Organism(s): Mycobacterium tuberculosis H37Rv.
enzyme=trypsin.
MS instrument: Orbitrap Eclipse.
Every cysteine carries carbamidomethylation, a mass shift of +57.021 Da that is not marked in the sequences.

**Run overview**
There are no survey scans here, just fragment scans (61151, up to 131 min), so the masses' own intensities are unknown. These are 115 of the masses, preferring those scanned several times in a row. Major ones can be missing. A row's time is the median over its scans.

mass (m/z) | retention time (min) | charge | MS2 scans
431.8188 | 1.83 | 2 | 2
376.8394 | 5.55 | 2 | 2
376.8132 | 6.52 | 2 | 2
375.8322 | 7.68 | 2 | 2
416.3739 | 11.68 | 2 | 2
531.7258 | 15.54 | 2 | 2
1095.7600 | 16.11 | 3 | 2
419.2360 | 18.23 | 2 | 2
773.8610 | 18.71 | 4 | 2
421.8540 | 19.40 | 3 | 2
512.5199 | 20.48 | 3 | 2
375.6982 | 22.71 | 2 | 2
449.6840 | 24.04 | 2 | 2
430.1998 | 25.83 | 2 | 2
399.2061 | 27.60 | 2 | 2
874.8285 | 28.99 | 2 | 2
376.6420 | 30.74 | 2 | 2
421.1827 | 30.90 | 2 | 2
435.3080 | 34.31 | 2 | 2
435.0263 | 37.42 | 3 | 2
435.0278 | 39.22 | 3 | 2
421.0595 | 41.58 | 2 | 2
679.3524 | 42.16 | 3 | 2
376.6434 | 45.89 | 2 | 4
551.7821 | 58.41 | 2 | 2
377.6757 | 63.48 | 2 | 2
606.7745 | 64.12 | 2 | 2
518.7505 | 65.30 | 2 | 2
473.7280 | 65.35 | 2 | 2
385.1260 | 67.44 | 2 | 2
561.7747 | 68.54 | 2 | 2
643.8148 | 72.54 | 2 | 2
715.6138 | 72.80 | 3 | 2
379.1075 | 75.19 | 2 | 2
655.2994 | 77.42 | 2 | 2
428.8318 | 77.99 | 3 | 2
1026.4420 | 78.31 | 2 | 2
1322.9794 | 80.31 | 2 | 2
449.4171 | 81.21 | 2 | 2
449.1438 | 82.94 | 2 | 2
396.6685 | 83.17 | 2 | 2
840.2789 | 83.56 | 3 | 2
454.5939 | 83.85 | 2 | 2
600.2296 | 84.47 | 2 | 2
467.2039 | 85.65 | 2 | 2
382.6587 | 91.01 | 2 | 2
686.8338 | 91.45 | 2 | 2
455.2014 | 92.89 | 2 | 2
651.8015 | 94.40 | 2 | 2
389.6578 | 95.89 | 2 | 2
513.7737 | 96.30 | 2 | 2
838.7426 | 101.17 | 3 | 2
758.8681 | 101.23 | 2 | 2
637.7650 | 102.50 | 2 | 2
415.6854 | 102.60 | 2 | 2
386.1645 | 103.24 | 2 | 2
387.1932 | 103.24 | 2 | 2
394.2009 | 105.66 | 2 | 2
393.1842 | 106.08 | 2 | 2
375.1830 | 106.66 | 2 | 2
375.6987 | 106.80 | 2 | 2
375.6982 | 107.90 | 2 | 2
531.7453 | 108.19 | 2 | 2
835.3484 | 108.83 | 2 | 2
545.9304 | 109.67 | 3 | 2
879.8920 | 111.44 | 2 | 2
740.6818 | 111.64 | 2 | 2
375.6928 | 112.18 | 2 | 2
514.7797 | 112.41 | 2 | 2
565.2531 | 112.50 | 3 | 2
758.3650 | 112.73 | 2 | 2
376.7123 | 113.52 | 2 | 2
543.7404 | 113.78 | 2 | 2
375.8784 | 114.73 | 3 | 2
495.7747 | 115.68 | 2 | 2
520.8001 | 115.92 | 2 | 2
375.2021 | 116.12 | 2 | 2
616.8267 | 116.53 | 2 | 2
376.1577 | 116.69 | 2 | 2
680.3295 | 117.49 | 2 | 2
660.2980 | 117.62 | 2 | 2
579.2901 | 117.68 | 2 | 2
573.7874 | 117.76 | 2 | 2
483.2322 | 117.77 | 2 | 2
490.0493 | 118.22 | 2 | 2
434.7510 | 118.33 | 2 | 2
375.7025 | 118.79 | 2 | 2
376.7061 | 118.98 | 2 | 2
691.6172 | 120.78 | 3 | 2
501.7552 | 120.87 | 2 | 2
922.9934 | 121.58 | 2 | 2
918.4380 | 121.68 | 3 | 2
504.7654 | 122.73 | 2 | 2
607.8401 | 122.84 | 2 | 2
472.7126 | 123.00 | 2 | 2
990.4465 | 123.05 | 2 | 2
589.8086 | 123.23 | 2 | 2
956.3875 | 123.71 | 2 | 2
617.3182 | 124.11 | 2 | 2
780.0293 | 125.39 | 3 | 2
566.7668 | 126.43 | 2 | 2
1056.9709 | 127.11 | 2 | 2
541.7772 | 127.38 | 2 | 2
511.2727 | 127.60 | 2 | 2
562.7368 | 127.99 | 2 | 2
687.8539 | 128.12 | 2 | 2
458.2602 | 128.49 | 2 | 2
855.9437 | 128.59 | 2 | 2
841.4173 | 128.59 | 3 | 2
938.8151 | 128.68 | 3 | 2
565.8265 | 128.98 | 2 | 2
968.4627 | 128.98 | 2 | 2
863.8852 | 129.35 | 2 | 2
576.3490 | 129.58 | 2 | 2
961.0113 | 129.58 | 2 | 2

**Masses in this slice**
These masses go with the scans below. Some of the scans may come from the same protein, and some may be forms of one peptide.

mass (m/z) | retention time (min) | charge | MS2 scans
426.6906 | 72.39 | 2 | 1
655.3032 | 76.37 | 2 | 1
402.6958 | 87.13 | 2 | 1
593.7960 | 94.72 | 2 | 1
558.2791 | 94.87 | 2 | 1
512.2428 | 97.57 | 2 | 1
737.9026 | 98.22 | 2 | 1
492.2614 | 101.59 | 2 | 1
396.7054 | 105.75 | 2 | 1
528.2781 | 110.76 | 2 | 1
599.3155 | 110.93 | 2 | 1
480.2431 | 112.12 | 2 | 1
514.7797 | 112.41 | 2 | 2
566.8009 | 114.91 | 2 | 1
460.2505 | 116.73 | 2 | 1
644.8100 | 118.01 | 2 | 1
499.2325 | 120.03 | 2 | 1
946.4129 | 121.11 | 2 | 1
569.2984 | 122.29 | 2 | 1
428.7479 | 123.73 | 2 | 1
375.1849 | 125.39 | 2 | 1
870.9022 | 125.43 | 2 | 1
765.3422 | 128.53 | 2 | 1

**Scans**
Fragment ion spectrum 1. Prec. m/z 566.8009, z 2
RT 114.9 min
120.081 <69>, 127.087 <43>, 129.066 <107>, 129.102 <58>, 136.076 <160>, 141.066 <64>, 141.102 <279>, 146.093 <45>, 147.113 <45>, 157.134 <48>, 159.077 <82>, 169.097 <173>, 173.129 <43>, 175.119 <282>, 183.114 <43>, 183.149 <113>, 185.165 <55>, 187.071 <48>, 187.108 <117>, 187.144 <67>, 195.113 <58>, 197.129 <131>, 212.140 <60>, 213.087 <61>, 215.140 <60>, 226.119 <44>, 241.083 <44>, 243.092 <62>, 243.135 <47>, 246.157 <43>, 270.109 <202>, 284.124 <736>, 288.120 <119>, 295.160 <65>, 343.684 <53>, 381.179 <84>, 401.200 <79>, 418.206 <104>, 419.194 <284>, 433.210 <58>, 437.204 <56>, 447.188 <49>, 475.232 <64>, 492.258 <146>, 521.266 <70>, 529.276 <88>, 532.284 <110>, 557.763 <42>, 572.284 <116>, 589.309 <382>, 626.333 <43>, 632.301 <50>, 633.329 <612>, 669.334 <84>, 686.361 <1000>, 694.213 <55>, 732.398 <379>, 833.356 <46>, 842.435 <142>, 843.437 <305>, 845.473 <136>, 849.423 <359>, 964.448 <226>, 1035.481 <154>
Explained peaks: 141.066: b2-18; 159.077: b2; 175.119: y1; 246.157: y2; 270.109: b3-18; 288.120: b3; 401.200: b4; 532.284: y5; 633.329: y6; 732.398: y7; 845.473: y8
Plausible peptides:
1) ASELVTSAQAR: 0.99
Source protein: Probable NADPH dependent 2,4-dienoyl-CoA reductase FadH (2,4-dienoyl coenzyme A reductase) (4-enoyl-CoA reductase) (fadH, O50431)

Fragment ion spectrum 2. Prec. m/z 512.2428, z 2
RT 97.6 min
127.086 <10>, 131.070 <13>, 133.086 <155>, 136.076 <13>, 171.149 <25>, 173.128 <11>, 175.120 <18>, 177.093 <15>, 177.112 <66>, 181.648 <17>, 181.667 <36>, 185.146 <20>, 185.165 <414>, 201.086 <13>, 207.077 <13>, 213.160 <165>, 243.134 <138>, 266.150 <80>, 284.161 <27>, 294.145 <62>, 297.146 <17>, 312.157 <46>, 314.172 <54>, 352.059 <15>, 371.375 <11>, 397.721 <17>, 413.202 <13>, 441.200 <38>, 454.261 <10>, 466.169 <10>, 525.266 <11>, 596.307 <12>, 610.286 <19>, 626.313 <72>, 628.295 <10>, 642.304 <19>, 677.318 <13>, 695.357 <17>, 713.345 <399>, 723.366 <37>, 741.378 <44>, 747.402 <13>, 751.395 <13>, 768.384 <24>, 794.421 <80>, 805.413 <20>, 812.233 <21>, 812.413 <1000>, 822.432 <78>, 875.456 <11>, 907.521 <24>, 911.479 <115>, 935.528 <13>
Explained peaks: nothing assigned
Plausible peptides: unassigned

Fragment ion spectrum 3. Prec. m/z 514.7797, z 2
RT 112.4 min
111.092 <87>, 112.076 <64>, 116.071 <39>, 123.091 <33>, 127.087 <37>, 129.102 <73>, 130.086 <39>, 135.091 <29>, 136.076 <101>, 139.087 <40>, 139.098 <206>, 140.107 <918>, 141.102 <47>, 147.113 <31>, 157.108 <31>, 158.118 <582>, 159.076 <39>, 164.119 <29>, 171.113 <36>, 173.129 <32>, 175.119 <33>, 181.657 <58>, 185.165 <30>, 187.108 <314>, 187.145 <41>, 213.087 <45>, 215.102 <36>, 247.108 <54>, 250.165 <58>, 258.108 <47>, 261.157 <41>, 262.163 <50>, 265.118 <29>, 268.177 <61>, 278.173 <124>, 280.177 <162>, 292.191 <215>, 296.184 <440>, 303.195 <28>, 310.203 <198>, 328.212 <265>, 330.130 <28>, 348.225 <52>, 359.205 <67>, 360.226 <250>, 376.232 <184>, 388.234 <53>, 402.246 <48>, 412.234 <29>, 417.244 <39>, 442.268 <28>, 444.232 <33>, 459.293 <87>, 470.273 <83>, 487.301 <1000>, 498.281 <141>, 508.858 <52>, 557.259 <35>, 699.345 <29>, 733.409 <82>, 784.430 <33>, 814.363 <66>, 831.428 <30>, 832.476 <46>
Explained peaks: nothing assigned
Plausible peptides: not identified

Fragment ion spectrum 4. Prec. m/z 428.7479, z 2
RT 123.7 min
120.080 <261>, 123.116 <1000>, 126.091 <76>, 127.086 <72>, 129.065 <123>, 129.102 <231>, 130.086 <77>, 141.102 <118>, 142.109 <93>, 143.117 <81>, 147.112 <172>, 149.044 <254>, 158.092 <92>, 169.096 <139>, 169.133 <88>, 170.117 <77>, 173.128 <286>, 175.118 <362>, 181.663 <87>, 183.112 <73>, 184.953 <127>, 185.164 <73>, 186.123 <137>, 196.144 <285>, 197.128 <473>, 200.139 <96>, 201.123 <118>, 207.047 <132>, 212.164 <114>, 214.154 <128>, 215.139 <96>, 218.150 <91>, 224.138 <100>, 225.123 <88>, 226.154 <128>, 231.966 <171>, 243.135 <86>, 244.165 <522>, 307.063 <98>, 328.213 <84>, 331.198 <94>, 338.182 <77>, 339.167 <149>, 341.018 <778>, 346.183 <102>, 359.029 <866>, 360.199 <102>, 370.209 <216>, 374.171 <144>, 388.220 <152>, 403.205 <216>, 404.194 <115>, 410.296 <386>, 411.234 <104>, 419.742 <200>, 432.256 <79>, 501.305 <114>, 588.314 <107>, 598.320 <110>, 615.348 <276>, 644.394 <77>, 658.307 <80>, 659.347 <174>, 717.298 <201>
Explained peaks: 129.102: y1-18; 130.086: y1-17; 147.112: y1; 214.154: a2; 224.138: b2-18; 225.123: b2-17; 226.154: y2-18; 244.165: y2; 331.198: y3; 338.182: b3-18; 339.167: b3-17; 370.209: y4-18; 388.220: y4; 419.742: precursor-18(2+); 501.305: y5; 598.320: y6-17; 615.348: y6
Plausible peptides:
1) QINLGSPK: 0.99
Source protein: DNA polymerase I (polA, P9WNU5)

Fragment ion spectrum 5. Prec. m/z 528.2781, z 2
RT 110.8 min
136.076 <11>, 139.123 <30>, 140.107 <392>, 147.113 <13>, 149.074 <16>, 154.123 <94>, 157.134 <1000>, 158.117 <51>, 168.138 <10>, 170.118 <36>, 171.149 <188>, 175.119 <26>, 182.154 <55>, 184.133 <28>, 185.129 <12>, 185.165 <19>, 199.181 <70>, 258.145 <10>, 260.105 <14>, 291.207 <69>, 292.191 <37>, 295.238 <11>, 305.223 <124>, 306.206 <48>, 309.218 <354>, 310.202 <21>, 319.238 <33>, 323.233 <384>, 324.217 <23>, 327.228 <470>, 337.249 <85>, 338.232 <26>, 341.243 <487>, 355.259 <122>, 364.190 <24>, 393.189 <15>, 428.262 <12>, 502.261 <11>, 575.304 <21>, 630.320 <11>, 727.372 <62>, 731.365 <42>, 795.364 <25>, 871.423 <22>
Explained peaks: 157.134: a2; 175.119: y1; 185.129: b2; 364.190: y7(2+); 502.261: y4; 630.320: y6; 727.372: y7; 871.423: y9
Plausible peptides:
1) LAGSPGAPETR: 0.98
Source protein: Conserved protein (Rv3013, O53260)

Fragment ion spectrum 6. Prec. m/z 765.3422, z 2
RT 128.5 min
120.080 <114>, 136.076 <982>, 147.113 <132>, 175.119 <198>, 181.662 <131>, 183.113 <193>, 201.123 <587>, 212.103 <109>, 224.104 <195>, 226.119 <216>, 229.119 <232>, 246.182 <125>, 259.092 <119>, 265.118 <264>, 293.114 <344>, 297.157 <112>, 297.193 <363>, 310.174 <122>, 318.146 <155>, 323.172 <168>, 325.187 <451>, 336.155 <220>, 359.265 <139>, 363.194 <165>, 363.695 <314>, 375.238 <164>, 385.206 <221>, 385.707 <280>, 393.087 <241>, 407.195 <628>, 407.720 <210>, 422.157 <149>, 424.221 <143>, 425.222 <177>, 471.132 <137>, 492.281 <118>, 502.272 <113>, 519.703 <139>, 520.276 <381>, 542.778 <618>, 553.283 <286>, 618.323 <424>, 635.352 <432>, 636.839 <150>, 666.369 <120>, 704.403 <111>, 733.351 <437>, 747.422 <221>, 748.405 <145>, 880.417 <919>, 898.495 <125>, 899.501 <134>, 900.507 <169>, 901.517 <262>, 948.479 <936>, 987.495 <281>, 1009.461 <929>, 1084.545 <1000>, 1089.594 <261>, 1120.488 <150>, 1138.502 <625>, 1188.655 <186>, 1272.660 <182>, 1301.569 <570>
Explained peaks: 120.080: imm F; 136.076: imm Y; 175.119: y1; 201.123: a2; 229.119: b2; 375.238: y3; 422.157: int. YEE; 618.323: y5; 733.351: y6; 880.417: y7; 1009.461: y8; 1120.488: y9-18; 1138.502: y9; 1301.569: y10
Plausible peptides:
1) EVYEEFDNESLR: 0.99
Source protein: Glutamate synthase [NADPH] small chain (gltD, P9WN19)

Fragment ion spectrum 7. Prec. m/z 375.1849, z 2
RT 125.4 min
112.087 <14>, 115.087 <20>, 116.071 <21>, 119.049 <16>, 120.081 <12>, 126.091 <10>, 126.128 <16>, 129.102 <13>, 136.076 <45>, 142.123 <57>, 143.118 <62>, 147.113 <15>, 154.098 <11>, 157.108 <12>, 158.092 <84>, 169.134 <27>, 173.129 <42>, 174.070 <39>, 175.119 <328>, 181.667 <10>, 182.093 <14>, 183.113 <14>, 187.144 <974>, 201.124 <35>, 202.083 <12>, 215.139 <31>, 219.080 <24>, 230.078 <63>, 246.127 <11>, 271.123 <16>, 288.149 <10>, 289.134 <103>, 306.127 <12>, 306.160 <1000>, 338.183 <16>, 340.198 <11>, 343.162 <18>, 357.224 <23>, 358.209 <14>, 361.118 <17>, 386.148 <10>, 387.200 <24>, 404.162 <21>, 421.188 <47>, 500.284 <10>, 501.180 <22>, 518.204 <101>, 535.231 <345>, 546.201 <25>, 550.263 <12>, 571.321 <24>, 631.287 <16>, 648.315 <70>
Explained peaks: 112.087: imm R-17; 157.108: y1-18; 158.092: y1-17; 175.119: y1; 288.149: y2-18; 289.134: y2-17; 306.160: y2; 343.162: b4; 631.287: y6-17; 648.315: y6
Plausible peptides:
1) TGSPTMR: 0.30

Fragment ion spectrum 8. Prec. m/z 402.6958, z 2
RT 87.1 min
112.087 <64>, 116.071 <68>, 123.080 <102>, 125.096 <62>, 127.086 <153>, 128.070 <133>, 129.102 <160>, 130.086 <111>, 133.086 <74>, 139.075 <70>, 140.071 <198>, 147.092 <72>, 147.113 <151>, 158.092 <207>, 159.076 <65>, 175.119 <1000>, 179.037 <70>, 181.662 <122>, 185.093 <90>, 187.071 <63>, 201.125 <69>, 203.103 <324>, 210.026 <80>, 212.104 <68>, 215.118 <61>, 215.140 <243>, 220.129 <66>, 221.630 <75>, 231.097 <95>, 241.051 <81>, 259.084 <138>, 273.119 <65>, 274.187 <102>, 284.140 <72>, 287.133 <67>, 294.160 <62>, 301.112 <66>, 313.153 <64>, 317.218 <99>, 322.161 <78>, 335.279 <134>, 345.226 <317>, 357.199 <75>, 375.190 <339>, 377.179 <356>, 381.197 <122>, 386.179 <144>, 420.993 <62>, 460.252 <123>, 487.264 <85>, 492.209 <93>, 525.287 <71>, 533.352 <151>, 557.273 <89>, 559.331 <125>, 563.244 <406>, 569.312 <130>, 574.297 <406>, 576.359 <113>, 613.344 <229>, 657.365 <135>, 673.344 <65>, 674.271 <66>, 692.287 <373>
Explained peaks: 112.087: imm R-17; 158.092: y1-17; 175.119: y1; 203.103: a2; 231.097: b2; 274.187: y2; 301.112: int. NDA; 345.226: y3; 460.252: y4; 557.273: y5-17; 574.297: y5
Plausible peptides:
1) TENDAVR: 0.98
Source protein: Probable transcriptional regulatory protein (Possibly TetR-family) (Rv0144, P96821)

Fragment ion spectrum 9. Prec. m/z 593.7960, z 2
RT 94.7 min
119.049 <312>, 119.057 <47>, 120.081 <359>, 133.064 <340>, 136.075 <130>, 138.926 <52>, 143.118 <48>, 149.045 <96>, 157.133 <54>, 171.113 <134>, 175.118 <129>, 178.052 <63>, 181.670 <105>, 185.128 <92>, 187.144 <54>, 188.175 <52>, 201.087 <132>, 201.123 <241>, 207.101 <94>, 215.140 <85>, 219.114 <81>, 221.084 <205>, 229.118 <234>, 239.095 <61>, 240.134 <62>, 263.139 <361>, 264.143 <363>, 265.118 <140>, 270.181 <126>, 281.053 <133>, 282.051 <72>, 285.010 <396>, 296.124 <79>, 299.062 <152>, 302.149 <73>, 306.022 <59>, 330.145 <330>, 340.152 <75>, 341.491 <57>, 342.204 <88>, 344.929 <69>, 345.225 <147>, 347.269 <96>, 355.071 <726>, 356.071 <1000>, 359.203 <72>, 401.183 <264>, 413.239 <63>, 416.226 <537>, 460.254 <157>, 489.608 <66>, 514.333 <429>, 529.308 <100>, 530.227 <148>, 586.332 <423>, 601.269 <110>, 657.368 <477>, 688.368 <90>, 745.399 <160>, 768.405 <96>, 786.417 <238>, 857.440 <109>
Explained peaks: 120.081: imm F; 175.118: y1; 302.149: a3; 330.145: b3; 359.203: y3; 401.183: b4; 416.226: y4; 529.308: y5; 530.227: b5; 586.332: y6; 601.269: b6; 657.368: y7; 768.405: y8-18; 786.417: y8; 857.440: y9
Plausible peptides:
1) (-17.03)-QAFAEAGIGPSR: 0.99
Source protein: Probable O-methyltransferase Rv1220c (Rv1220c, P9WJZ7)

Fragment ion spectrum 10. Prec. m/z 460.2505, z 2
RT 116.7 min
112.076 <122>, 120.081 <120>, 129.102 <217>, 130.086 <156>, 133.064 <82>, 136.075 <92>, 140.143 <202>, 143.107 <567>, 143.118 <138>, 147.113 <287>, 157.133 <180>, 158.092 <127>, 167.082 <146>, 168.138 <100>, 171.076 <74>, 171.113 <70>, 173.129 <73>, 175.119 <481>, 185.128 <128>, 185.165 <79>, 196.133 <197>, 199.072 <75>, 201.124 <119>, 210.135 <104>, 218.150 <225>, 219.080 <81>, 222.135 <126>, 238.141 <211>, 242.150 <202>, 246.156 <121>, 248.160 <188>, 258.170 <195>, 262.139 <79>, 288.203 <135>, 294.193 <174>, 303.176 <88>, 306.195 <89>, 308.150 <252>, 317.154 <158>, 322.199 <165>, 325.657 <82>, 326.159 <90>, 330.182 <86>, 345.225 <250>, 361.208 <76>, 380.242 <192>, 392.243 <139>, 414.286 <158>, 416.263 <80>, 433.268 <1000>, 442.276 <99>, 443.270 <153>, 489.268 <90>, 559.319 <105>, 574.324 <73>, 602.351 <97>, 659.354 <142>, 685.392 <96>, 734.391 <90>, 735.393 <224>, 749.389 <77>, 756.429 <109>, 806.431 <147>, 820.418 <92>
Explained peaks: 129.102: y1-18; 130.086: y1-17; 143.118: a2; 147.113: y1; 171.113: b2; 262.139: y2; 361.208: y3; 489.268: y4; 602.351: y5; 685.392: y6-64; 749.389: y6; 756.429: y7-64; 820.418: y7
Plausible peptides:
1) VAM(+15.99)IQVDK: 0.90
Source protein: DNA polymerase I (polA, P9WNU5)

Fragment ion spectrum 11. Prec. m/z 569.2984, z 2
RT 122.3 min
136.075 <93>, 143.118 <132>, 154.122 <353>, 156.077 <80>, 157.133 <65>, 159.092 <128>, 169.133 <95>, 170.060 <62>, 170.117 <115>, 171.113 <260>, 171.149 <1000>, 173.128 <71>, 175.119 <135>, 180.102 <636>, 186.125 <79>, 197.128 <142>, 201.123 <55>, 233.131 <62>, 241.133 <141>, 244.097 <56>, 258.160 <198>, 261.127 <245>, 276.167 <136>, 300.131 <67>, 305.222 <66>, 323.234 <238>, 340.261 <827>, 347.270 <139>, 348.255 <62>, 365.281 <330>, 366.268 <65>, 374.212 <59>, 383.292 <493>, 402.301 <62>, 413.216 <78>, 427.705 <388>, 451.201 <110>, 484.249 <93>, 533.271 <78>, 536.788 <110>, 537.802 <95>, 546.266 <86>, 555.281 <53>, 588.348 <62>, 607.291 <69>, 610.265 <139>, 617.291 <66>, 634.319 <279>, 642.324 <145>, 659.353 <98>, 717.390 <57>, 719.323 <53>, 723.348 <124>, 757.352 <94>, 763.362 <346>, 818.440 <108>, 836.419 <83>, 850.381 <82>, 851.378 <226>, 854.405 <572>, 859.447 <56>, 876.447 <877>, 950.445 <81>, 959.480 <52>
Explained peaks: 143.118: a2; 156.077: y1; 171.113: b2; 300.131: y3; 413.216: y4; 427.705: y8(2+); 484.249: y9(2+); 642.324: y6; 757.352: y7; 854.405: y8
Plausible peptides:
1) VALPDTQLGSH: 0.99
Source protein: Uncharacterized PPE family protein PPE33 (PPE33, P9WI03)
Probably mixed in: LM(+15.99)LETQETR [z=2] - 175.119: y1; 261.127: b2; 276.167: y2; 374.212: b3; 533.271: y4; 634.319: y5; 763.362: y6; 876.447: y7

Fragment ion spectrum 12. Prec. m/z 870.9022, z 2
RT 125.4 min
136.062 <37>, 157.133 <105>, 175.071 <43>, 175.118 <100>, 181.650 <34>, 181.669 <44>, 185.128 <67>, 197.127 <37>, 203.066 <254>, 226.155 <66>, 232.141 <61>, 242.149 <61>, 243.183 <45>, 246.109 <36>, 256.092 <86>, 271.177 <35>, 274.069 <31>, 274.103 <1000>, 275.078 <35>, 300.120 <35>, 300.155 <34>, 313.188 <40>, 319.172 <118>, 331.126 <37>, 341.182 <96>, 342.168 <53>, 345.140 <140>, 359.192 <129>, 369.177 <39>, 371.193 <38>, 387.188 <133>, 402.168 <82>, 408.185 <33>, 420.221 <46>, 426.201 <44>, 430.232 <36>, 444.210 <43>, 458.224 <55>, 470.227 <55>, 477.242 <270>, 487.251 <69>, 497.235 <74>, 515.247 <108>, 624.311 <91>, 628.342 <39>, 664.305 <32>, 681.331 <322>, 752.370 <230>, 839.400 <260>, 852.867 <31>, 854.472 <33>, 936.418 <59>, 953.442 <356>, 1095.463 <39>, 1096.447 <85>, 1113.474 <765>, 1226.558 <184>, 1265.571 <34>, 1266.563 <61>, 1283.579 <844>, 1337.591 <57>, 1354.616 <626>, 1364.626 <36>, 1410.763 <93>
Explained peaks: 157.133: int. AI-28; 175.071: a2; 175.118: y1; 185.128: int. AI; 203.066: b2; 232.141: y2; 242.149: int. IAG; 246.109: a3; 256.092: b3-18; 274.103: b3; 300.155: int. DAI; 313.188: int. AIAG; 319.172: y3; 359.192: a4; 369.177: b4-18; 371.193: int. DAIA; 387.188: b4; 420.221: y4; 430.232: a5; 458.224: b5; 477.242: y5; 487.251: a6; 497.235: b6-18; 515.247: b6; 624.311: y6; 664.305: y7-17; 681.331: y7; 752.370: y8; 839.400: y9; 936.418: y10-17; 953.442: y10; 1095.463: y11-18; 1096.447: y11-17; 1113.474: y11; 1226.558: y12; 1265.571: y13-18; 1266.563: y13-17; 1283.579: y13; 1337.591: y14-17; 1354.616: y14
Plausible peptides:
1) SDAIAGLCNSAGFGTSGR: 0.99
Source protein: Possible ketoacyl reductase (Rv1544, Q10782)

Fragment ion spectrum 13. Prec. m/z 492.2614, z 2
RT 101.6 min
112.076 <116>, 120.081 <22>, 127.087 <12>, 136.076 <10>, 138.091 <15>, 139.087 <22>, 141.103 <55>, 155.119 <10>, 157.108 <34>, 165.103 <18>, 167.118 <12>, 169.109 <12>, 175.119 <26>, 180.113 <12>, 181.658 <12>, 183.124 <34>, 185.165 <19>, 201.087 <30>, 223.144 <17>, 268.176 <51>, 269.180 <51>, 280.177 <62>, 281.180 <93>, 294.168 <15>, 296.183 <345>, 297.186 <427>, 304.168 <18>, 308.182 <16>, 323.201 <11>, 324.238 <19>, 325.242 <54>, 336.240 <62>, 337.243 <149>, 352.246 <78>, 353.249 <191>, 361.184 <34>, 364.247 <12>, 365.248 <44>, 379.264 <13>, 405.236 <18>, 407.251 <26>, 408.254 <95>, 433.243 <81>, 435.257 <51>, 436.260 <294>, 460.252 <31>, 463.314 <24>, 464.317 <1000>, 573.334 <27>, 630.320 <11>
Explained peaks: 157.108: y1-18; 175.119: y1; 361.184: y3; 460.252: y4; 573.334: y5
Plausible peptides:
1) (-17.03)-QVAELVADR: 0.90
Source protein: Probable DNA polymerase III subunit delta (holA, P71730)

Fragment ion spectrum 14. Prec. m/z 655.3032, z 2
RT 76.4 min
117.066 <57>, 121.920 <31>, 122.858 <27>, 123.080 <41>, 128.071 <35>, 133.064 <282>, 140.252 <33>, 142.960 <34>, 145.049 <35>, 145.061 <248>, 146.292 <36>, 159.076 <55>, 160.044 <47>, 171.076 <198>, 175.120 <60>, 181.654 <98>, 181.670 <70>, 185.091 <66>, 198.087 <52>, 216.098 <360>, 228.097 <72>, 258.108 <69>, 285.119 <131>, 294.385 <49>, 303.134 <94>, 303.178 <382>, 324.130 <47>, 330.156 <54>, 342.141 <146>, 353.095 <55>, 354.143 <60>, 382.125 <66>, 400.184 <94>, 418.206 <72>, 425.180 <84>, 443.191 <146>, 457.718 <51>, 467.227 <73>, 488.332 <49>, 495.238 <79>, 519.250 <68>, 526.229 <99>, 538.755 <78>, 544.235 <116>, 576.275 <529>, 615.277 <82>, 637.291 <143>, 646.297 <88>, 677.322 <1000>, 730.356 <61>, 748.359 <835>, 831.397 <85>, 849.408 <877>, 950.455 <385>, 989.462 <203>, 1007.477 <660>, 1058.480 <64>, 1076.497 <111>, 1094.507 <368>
Explained peaks: 117.066: a2; 145.061: b2; 159.076: int. AS; 175.120: y1; 198.087: b3-18; 216.098: b3; 285.119: b4-18; 303.134: b4; 303.178: y3; 330.156: y7-18(2+); 342.141: b5-18; 418.206: y4; 443.191: b6-18; 495.238: y11-18(2+); 519.250: y5; 538.755: y12-18(2+); 544.235: b7-18; 576.275: y6; 615.277: b8-18; 646.297: precursor-18(2+); 677.322: y7; 730.356: y8-18; 748.359: y8; 831.397: y9-18; 849.408: y9; 950.455: y10; 989.462: y11-18; 1007.477: y11; 1076.497: y12-18; 1094.507: y12
Plausible peptides:
1) SGASGTTATGTDAGR: 0.99
Source protein: Small ribosomal subunit protein uS3 (rpsC, P9WH37)

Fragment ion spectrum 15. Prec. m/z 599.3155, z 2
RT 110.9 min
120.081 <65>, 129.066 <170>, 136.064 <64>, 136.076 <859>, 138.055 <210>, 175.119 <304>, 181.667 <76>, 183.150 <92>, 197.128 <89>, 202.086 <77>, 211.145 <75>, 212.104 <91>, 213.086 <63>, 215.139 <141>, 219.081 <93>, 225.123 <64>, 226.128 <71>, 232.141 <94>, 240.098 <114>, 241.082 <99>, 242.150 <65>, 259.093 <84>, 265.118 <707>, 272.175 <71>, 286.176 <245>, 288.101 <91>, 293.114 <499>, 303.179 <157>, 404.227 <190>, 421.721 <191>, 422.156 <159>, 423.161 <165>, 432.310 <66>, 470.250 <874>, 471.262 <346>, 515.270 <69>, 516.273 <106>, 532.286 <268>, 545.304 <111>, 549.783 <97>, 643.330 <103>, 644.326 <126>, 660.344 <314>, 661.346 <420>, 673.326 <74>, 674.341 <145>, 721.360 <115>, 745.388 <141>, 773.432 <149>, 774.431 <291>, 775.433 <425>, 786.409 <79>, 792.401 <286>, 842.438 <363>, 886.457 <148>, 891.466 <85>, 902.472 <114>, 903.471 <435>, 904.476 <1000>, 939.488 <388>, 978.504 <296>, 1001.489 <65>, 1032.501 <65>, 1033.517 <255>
Explained peaks: 175.119: y1; 197.128: b2; 303.179: y2; 471.262: y4; 549.783: y10(2+); 673.326: y6; 786.409: y7; 1001.489: y9
Plausible peptides:
1) VPSQISDPAQR: 0.90
Source protein: Putative diacyglycerol O-acyltransferase Rv1760 (Rv1760, P9WKB9) (or a close relative)
Probably mixed in: YEELQQTAGR [z=2] - 232.141: y2; 293.114: b2; 404.227: y4; 422.156: b3; 532.286: y5; 660.344: y6; 902.472: y8

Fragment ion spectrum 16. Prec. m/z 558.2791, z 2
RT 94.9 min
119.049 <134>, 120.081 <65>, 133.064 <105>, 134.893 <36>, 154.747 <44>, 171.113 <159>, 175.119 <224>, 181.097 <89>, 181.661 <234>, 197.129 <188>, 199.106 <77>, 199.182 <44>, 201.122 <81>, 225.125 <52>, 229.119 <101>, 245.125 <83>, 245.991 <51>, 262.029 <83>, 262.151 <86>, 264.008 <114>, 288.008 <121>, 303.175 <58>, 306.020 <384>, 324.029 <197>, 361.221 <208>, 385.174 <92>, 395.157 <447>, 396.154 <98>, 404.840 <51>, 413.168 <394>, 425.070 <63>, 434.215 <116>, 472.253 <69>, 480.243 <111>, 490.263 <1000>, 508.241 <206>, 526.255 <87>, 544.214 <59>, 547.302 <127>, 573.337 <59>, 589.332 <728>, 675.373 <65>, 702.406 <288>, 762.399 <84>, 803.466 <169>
Explained peaks: 175.119: y1; 197.129: a2; 225.125: b2; 303.175: y2; 434.215: y3; 547.302: y4; 675.373: y5; 762.399: y6
Plausible peptides:
1) (-17.03)-QIESQLMQR: 0.90
Source protein: Protein translocase subunit SecY (secY, P9WGN3)

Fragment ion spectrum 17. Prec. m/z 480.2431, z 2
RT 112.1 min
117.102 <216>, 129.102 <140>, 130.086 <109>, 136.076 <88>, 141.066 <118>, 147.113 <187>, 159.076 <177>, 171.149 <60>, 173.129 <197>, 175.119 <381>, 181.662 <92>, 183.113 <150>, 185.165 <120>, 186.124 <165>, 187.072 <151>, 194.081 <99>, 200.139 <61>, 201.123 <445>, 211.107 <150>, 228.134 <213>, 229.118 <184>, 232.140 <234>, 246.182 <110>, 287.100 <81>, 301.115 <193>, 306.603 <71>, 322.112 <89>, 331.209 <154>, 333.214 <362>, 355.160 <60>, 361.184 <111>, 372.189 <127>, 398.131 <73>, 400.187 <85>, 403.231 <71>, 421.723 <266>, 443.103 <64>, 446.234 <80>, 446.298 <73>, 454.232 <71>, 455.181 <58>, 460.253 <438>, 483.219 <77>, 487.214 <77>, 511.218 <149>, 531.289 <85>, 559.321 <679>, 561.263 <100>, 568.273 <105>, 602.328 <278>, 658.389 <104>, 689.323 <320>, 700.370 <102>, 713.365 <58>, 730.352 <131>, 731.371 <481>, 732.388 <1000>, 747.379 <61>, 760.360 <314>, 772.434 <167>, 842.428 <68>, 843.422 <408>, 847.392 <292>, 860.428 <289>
Explained peaks: 175.119: y1; 201.123: a2; 211.107: b2-18; 229.118: b2; 403.231: y3; 531.289: y4; 602.328: y5; 713.365: y6-18; 731.371: y6
Plausible peptides:
1) VEEAQLDR: 0.99
Source protein: Manganese-exporting P-type ATPase (ctpC, P9WPT5)

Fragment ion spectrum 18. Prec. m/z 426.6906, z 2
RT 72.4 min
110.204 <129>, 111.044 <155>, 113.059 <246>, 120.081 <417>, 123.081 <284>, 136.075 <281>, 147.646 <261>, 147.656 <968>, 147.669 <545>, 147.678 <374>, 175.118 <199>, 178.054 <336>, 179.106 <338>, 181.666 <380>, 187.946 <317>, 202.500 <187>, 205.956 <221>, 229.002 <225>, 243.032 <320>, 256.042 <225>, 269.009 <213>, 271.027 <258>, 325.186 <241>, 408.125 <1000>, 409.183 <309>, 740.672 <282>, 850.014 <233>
Explained peaks: nothing assigned
Plausible peptides: unassigned

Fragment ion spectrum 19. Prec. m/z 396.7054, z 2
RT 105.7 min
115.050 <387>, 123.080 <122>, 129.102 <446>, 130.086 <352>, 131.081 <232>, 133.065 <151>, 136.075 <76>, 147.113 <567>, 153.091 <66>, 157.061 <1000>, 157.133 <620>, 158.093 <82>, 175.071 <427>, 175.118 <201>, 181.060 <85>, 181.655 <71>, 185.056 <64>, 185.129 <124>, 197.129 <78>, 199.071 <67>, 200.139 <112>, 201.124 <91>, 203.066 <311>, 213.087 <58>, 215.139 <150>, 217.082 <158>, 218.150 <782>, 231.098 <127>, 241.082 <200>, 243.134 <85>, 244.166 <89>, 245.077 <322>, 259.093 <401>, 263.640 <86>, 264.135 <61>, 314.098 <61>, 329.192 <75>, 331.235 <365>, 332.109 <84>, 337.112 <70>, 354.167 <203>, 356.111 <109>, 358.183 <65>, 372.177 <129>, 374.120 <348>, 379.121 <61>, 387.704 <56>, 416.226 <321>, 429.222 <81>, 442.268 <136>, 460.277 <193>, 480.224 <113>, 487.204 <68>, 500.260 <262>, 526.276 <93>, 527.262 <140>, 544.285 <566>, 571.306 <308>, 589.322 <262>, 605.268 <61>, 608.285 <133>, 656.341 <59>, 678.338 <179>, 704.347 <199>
Explained peaks: 157.133: a2; 158.093: y1-17; 175.118: y1; 185.129: b2; 329.192: y3-64; 387.704: precursor-18(2+); 416.226: y4-64; 480.224: y4; 544.285: y5-64; 608.285: y5; 704.347: y6-17
Plausible peptides:
1) AIQSAM(+15.99)R: 0.90
Source protein: Small ribosomal subunit protein uS3 (rpsC, P9WH37)
Probably mixed in: SDEELAK [z=2] - 147.113: y1; 203.066: b2; 218.150: y2; 331.235: y3; 332.109: b3; 460.277: y4; 589.322: y5

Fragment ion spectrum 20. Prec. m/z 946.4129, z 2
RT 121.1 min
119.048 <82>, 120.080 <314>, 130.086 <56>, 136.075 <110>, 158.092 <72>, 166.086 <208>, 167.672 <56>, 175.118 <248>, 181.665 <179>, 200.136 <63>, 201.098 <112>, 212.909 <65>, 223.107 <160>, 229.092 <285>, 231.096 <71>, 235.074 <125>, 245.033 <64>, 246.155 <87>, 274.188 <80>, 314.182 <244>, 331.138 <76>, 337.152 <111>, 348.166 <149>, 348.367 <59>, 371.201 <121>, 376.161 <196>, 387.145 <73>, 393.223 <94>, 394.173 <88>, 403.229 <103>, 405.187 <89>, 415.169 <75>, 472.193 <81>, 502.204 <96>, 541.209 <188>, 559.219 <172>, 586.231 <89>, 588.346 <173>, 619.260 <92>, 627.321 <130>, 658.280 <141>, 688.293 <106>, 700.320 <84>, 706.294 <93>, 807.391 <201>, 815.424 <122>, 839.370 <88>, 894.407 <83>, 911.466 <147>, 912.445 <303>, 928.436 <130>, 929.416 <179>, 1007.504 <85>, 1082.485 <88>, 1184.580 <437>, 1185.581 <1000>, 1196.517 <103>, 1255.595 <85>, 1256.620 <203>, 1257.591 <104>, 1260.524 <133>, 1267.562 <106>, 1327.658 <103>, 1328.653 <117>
Explained peaks: 120.080: imm F; 136.075: imm Y; 158.092: y1-17; 175.118: y1; 246.155: y2; 393.223: y3; 627.321: y5; 1082.485: y9-64; 1260.524: y10; 1267.562: y11-64
Plausible peptides:
1) ISTEEANEQM(+15.99)DAYFAR selected as M+1: 0.80
Source protein: DNA polymerase I (polA, P9WNU5), if the peptide is right

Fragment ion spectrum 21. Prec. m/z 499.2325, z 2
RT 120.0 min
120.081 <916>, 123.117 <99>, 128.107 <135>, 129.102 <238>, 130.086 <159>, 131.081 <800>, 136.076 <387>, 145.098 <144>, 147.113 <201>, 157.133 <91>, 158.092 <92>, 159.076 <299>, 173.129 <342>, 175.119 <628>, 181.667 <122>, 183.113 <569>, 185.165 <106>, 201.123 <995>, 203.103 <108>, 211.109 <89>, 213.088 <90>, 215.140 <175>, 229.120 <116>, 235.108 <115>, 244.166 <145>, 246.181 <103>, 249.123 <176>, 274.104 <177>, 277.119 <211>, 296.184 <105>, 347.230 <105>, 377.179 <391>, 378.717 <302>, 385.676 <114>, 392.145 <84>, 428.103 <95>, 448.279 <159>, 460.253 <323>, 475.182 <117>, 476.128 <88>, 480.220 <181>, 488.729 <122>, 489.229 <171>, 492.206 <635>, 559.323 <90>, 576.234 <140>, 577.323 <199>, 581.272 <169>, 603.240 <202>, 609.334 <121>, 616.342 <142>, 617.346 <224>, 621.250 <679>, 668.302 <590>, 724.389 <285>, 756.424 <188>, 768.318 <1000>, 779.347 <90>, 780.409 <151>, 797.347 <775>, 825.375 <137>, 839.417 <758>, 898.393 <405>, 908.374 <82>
Explained peaks: 158.092: y1-17; 173.129: a2; 175.119: y1; 183.113: b2-18; 201.123: b2; 480.220: y3; 581.272: y4; 668.302: y5; 779.347: y6-18; 797.347: y6; 898.393: y7
Plausible peptides:
1) VTESTW(+3.99)DR: 0.85
Source protein: Conserved protein (Rv2778c, I6Y1P2)

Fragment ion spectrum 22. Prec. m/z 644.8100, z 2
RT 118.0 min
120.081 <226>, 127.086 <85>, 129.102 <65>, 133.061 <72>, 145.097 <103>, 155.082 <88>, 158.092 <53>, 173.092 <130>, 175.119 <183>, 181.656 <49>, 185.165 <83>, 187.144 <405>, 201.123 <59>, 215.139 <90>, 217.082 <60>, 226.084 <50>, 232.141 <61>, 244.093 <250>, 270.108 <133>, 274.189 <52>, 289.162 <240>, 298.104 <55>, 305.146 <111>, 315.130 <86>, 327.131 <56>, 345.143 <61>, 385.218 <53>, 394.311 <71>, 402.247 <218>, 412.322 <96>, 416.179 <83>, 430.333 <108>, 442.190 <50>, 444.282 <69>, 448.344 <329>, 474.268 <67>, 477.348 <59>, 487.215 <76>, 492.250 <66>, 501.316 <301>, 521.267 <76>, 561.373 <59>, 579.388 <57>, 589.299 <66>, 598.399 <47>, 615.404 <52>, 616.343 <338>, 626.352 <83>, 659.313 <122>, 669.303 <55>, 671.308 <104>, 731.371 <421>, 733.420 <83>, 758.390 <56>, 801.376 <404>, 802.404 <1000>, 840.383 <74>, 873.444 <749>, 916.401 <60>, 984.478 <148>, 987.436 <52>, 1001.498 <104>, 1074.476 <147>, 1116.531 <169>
Explained peaks: 145.097: a2; 155.082: b2-18; 158.092: y1-17; 173.092: b2; 175.119: y1; 217.082: int. TD; 232.141: y2; 244.093: int. DQ; 270.108: b3-18; 289.162: y3; 315.130: int. DQA; 327.131: int. TDQ-18; 345.143: int. TDQ; 385.218: y4-17; 402.247: y4; 416.179: b4; 487.215: b5; 492.250: y10-18(2+); 501.316: y5; 616.343: y6; 731.371: y7; 802.404: y8; 873.444: y9; 984.478: y10-17; 1001.498: y10; 1116.531: y11
Plausible peptides:
1) ATDQAADDVLGGR: 0.99
Source protein: Cysteine dioxygenase (Rv1065, O53413)

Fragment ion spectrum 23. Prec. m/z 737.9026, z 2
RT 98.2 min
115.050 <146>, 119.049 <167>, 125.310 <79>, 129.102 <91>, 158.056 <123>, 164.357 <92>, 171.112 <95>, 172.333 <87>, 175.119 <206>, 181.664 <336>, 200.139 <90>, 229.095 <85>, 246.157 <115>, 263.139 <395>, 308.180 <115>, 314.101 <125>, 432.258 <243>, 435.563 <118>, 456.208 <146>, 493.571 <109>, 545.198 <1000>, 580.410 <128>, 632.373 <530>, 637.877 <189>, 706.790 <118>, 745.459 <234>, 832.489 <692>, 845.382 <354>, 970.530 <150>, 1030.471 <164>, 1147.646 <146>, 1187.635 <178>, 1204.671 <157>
Explained peaks: nothing assigned
Plausible peptides: not identified

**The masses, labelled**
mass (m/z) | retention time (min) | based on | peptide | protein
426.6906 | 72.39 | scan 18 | unknown | -
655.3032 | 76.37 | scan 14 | SGASGTTATGTDAGR | rpsC
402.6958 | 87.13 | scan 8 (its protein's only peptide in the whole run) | TENDAVR | Probable transcriptional regulatory protein (Possibly TetR-family) (P96821) (rests on one peptide)
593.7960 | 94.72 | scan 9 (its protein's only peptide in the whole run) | (-17.03)-QAFAEAGIGPSR | Rv1220c (rests on one peptide)
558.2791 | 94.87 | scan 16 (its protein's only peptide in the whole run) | (-17.03)-QIESQLMQR | secY (rests on one peptide)
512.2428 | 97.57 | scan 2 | unknown | -
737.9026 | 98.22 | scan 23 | unknown | -
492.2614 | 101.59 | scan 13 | (-17.03)-QVAELVADR | holA
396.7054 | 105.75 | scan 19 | AIQSAM(+15.99)R | rpsC
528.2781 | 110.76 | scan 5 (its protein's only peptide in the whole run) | LAGSPGAPETR | Conserved protein (O53260) (rests on one peptide)
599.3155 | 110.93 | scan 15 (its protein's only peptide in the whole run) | VPSQISDPAQR | Rv1760 (or a close relative) (rests on one peptide)
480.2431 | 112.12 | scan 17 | VEEAQLDR | ctpC
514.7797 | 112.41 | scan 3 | unknown | -
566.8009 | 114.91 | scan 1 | ASELVTSAQAR | fadH
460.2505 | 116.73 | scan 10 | VAM(+15.99)IQVDK | polA
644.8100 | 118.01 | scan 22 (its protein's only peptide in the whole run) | ATDQAADDVLGGR | Cysteine dioxygenase (O53413) (rests on one peptide)
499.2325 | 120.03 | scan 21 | VTESTW(+3.99)DR | Conserved protein (I6Y1P2)
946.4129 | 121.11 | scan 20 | ISTEEANEQM(+15.99)DAYFAR selected as M+1 (uncertain) | polA, if the peptide is right
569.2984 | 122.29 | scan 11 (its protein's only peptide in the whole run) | VALPDTQLGSH | PPE33 (rests on one peptide)
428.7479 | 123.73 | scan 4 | QINLGSPK | polA
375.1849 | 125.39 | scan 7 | TGSPTMR (only a guess) | -
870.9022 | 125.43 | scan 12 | SDAIAGLCNSAGFGTSGR | Possible ketoacyl reductase (Q10782)
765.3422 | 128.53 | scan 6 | EVYEEFDNESLR | gltD

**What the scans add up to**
- Scans 4 and 10: 2 peptides of DNA polymerase I (polA, P9WNU5). These scans cover residues 552-559 and 833-840 of its 904 residues. Scan 20 may belong here too.
- Scans 14 and 19: 2 peptides of Small ribosomal subunit protein uS3 (rpsC, P9WH37). These scans cover residues 136-142 and 238-252 of its 274 residues.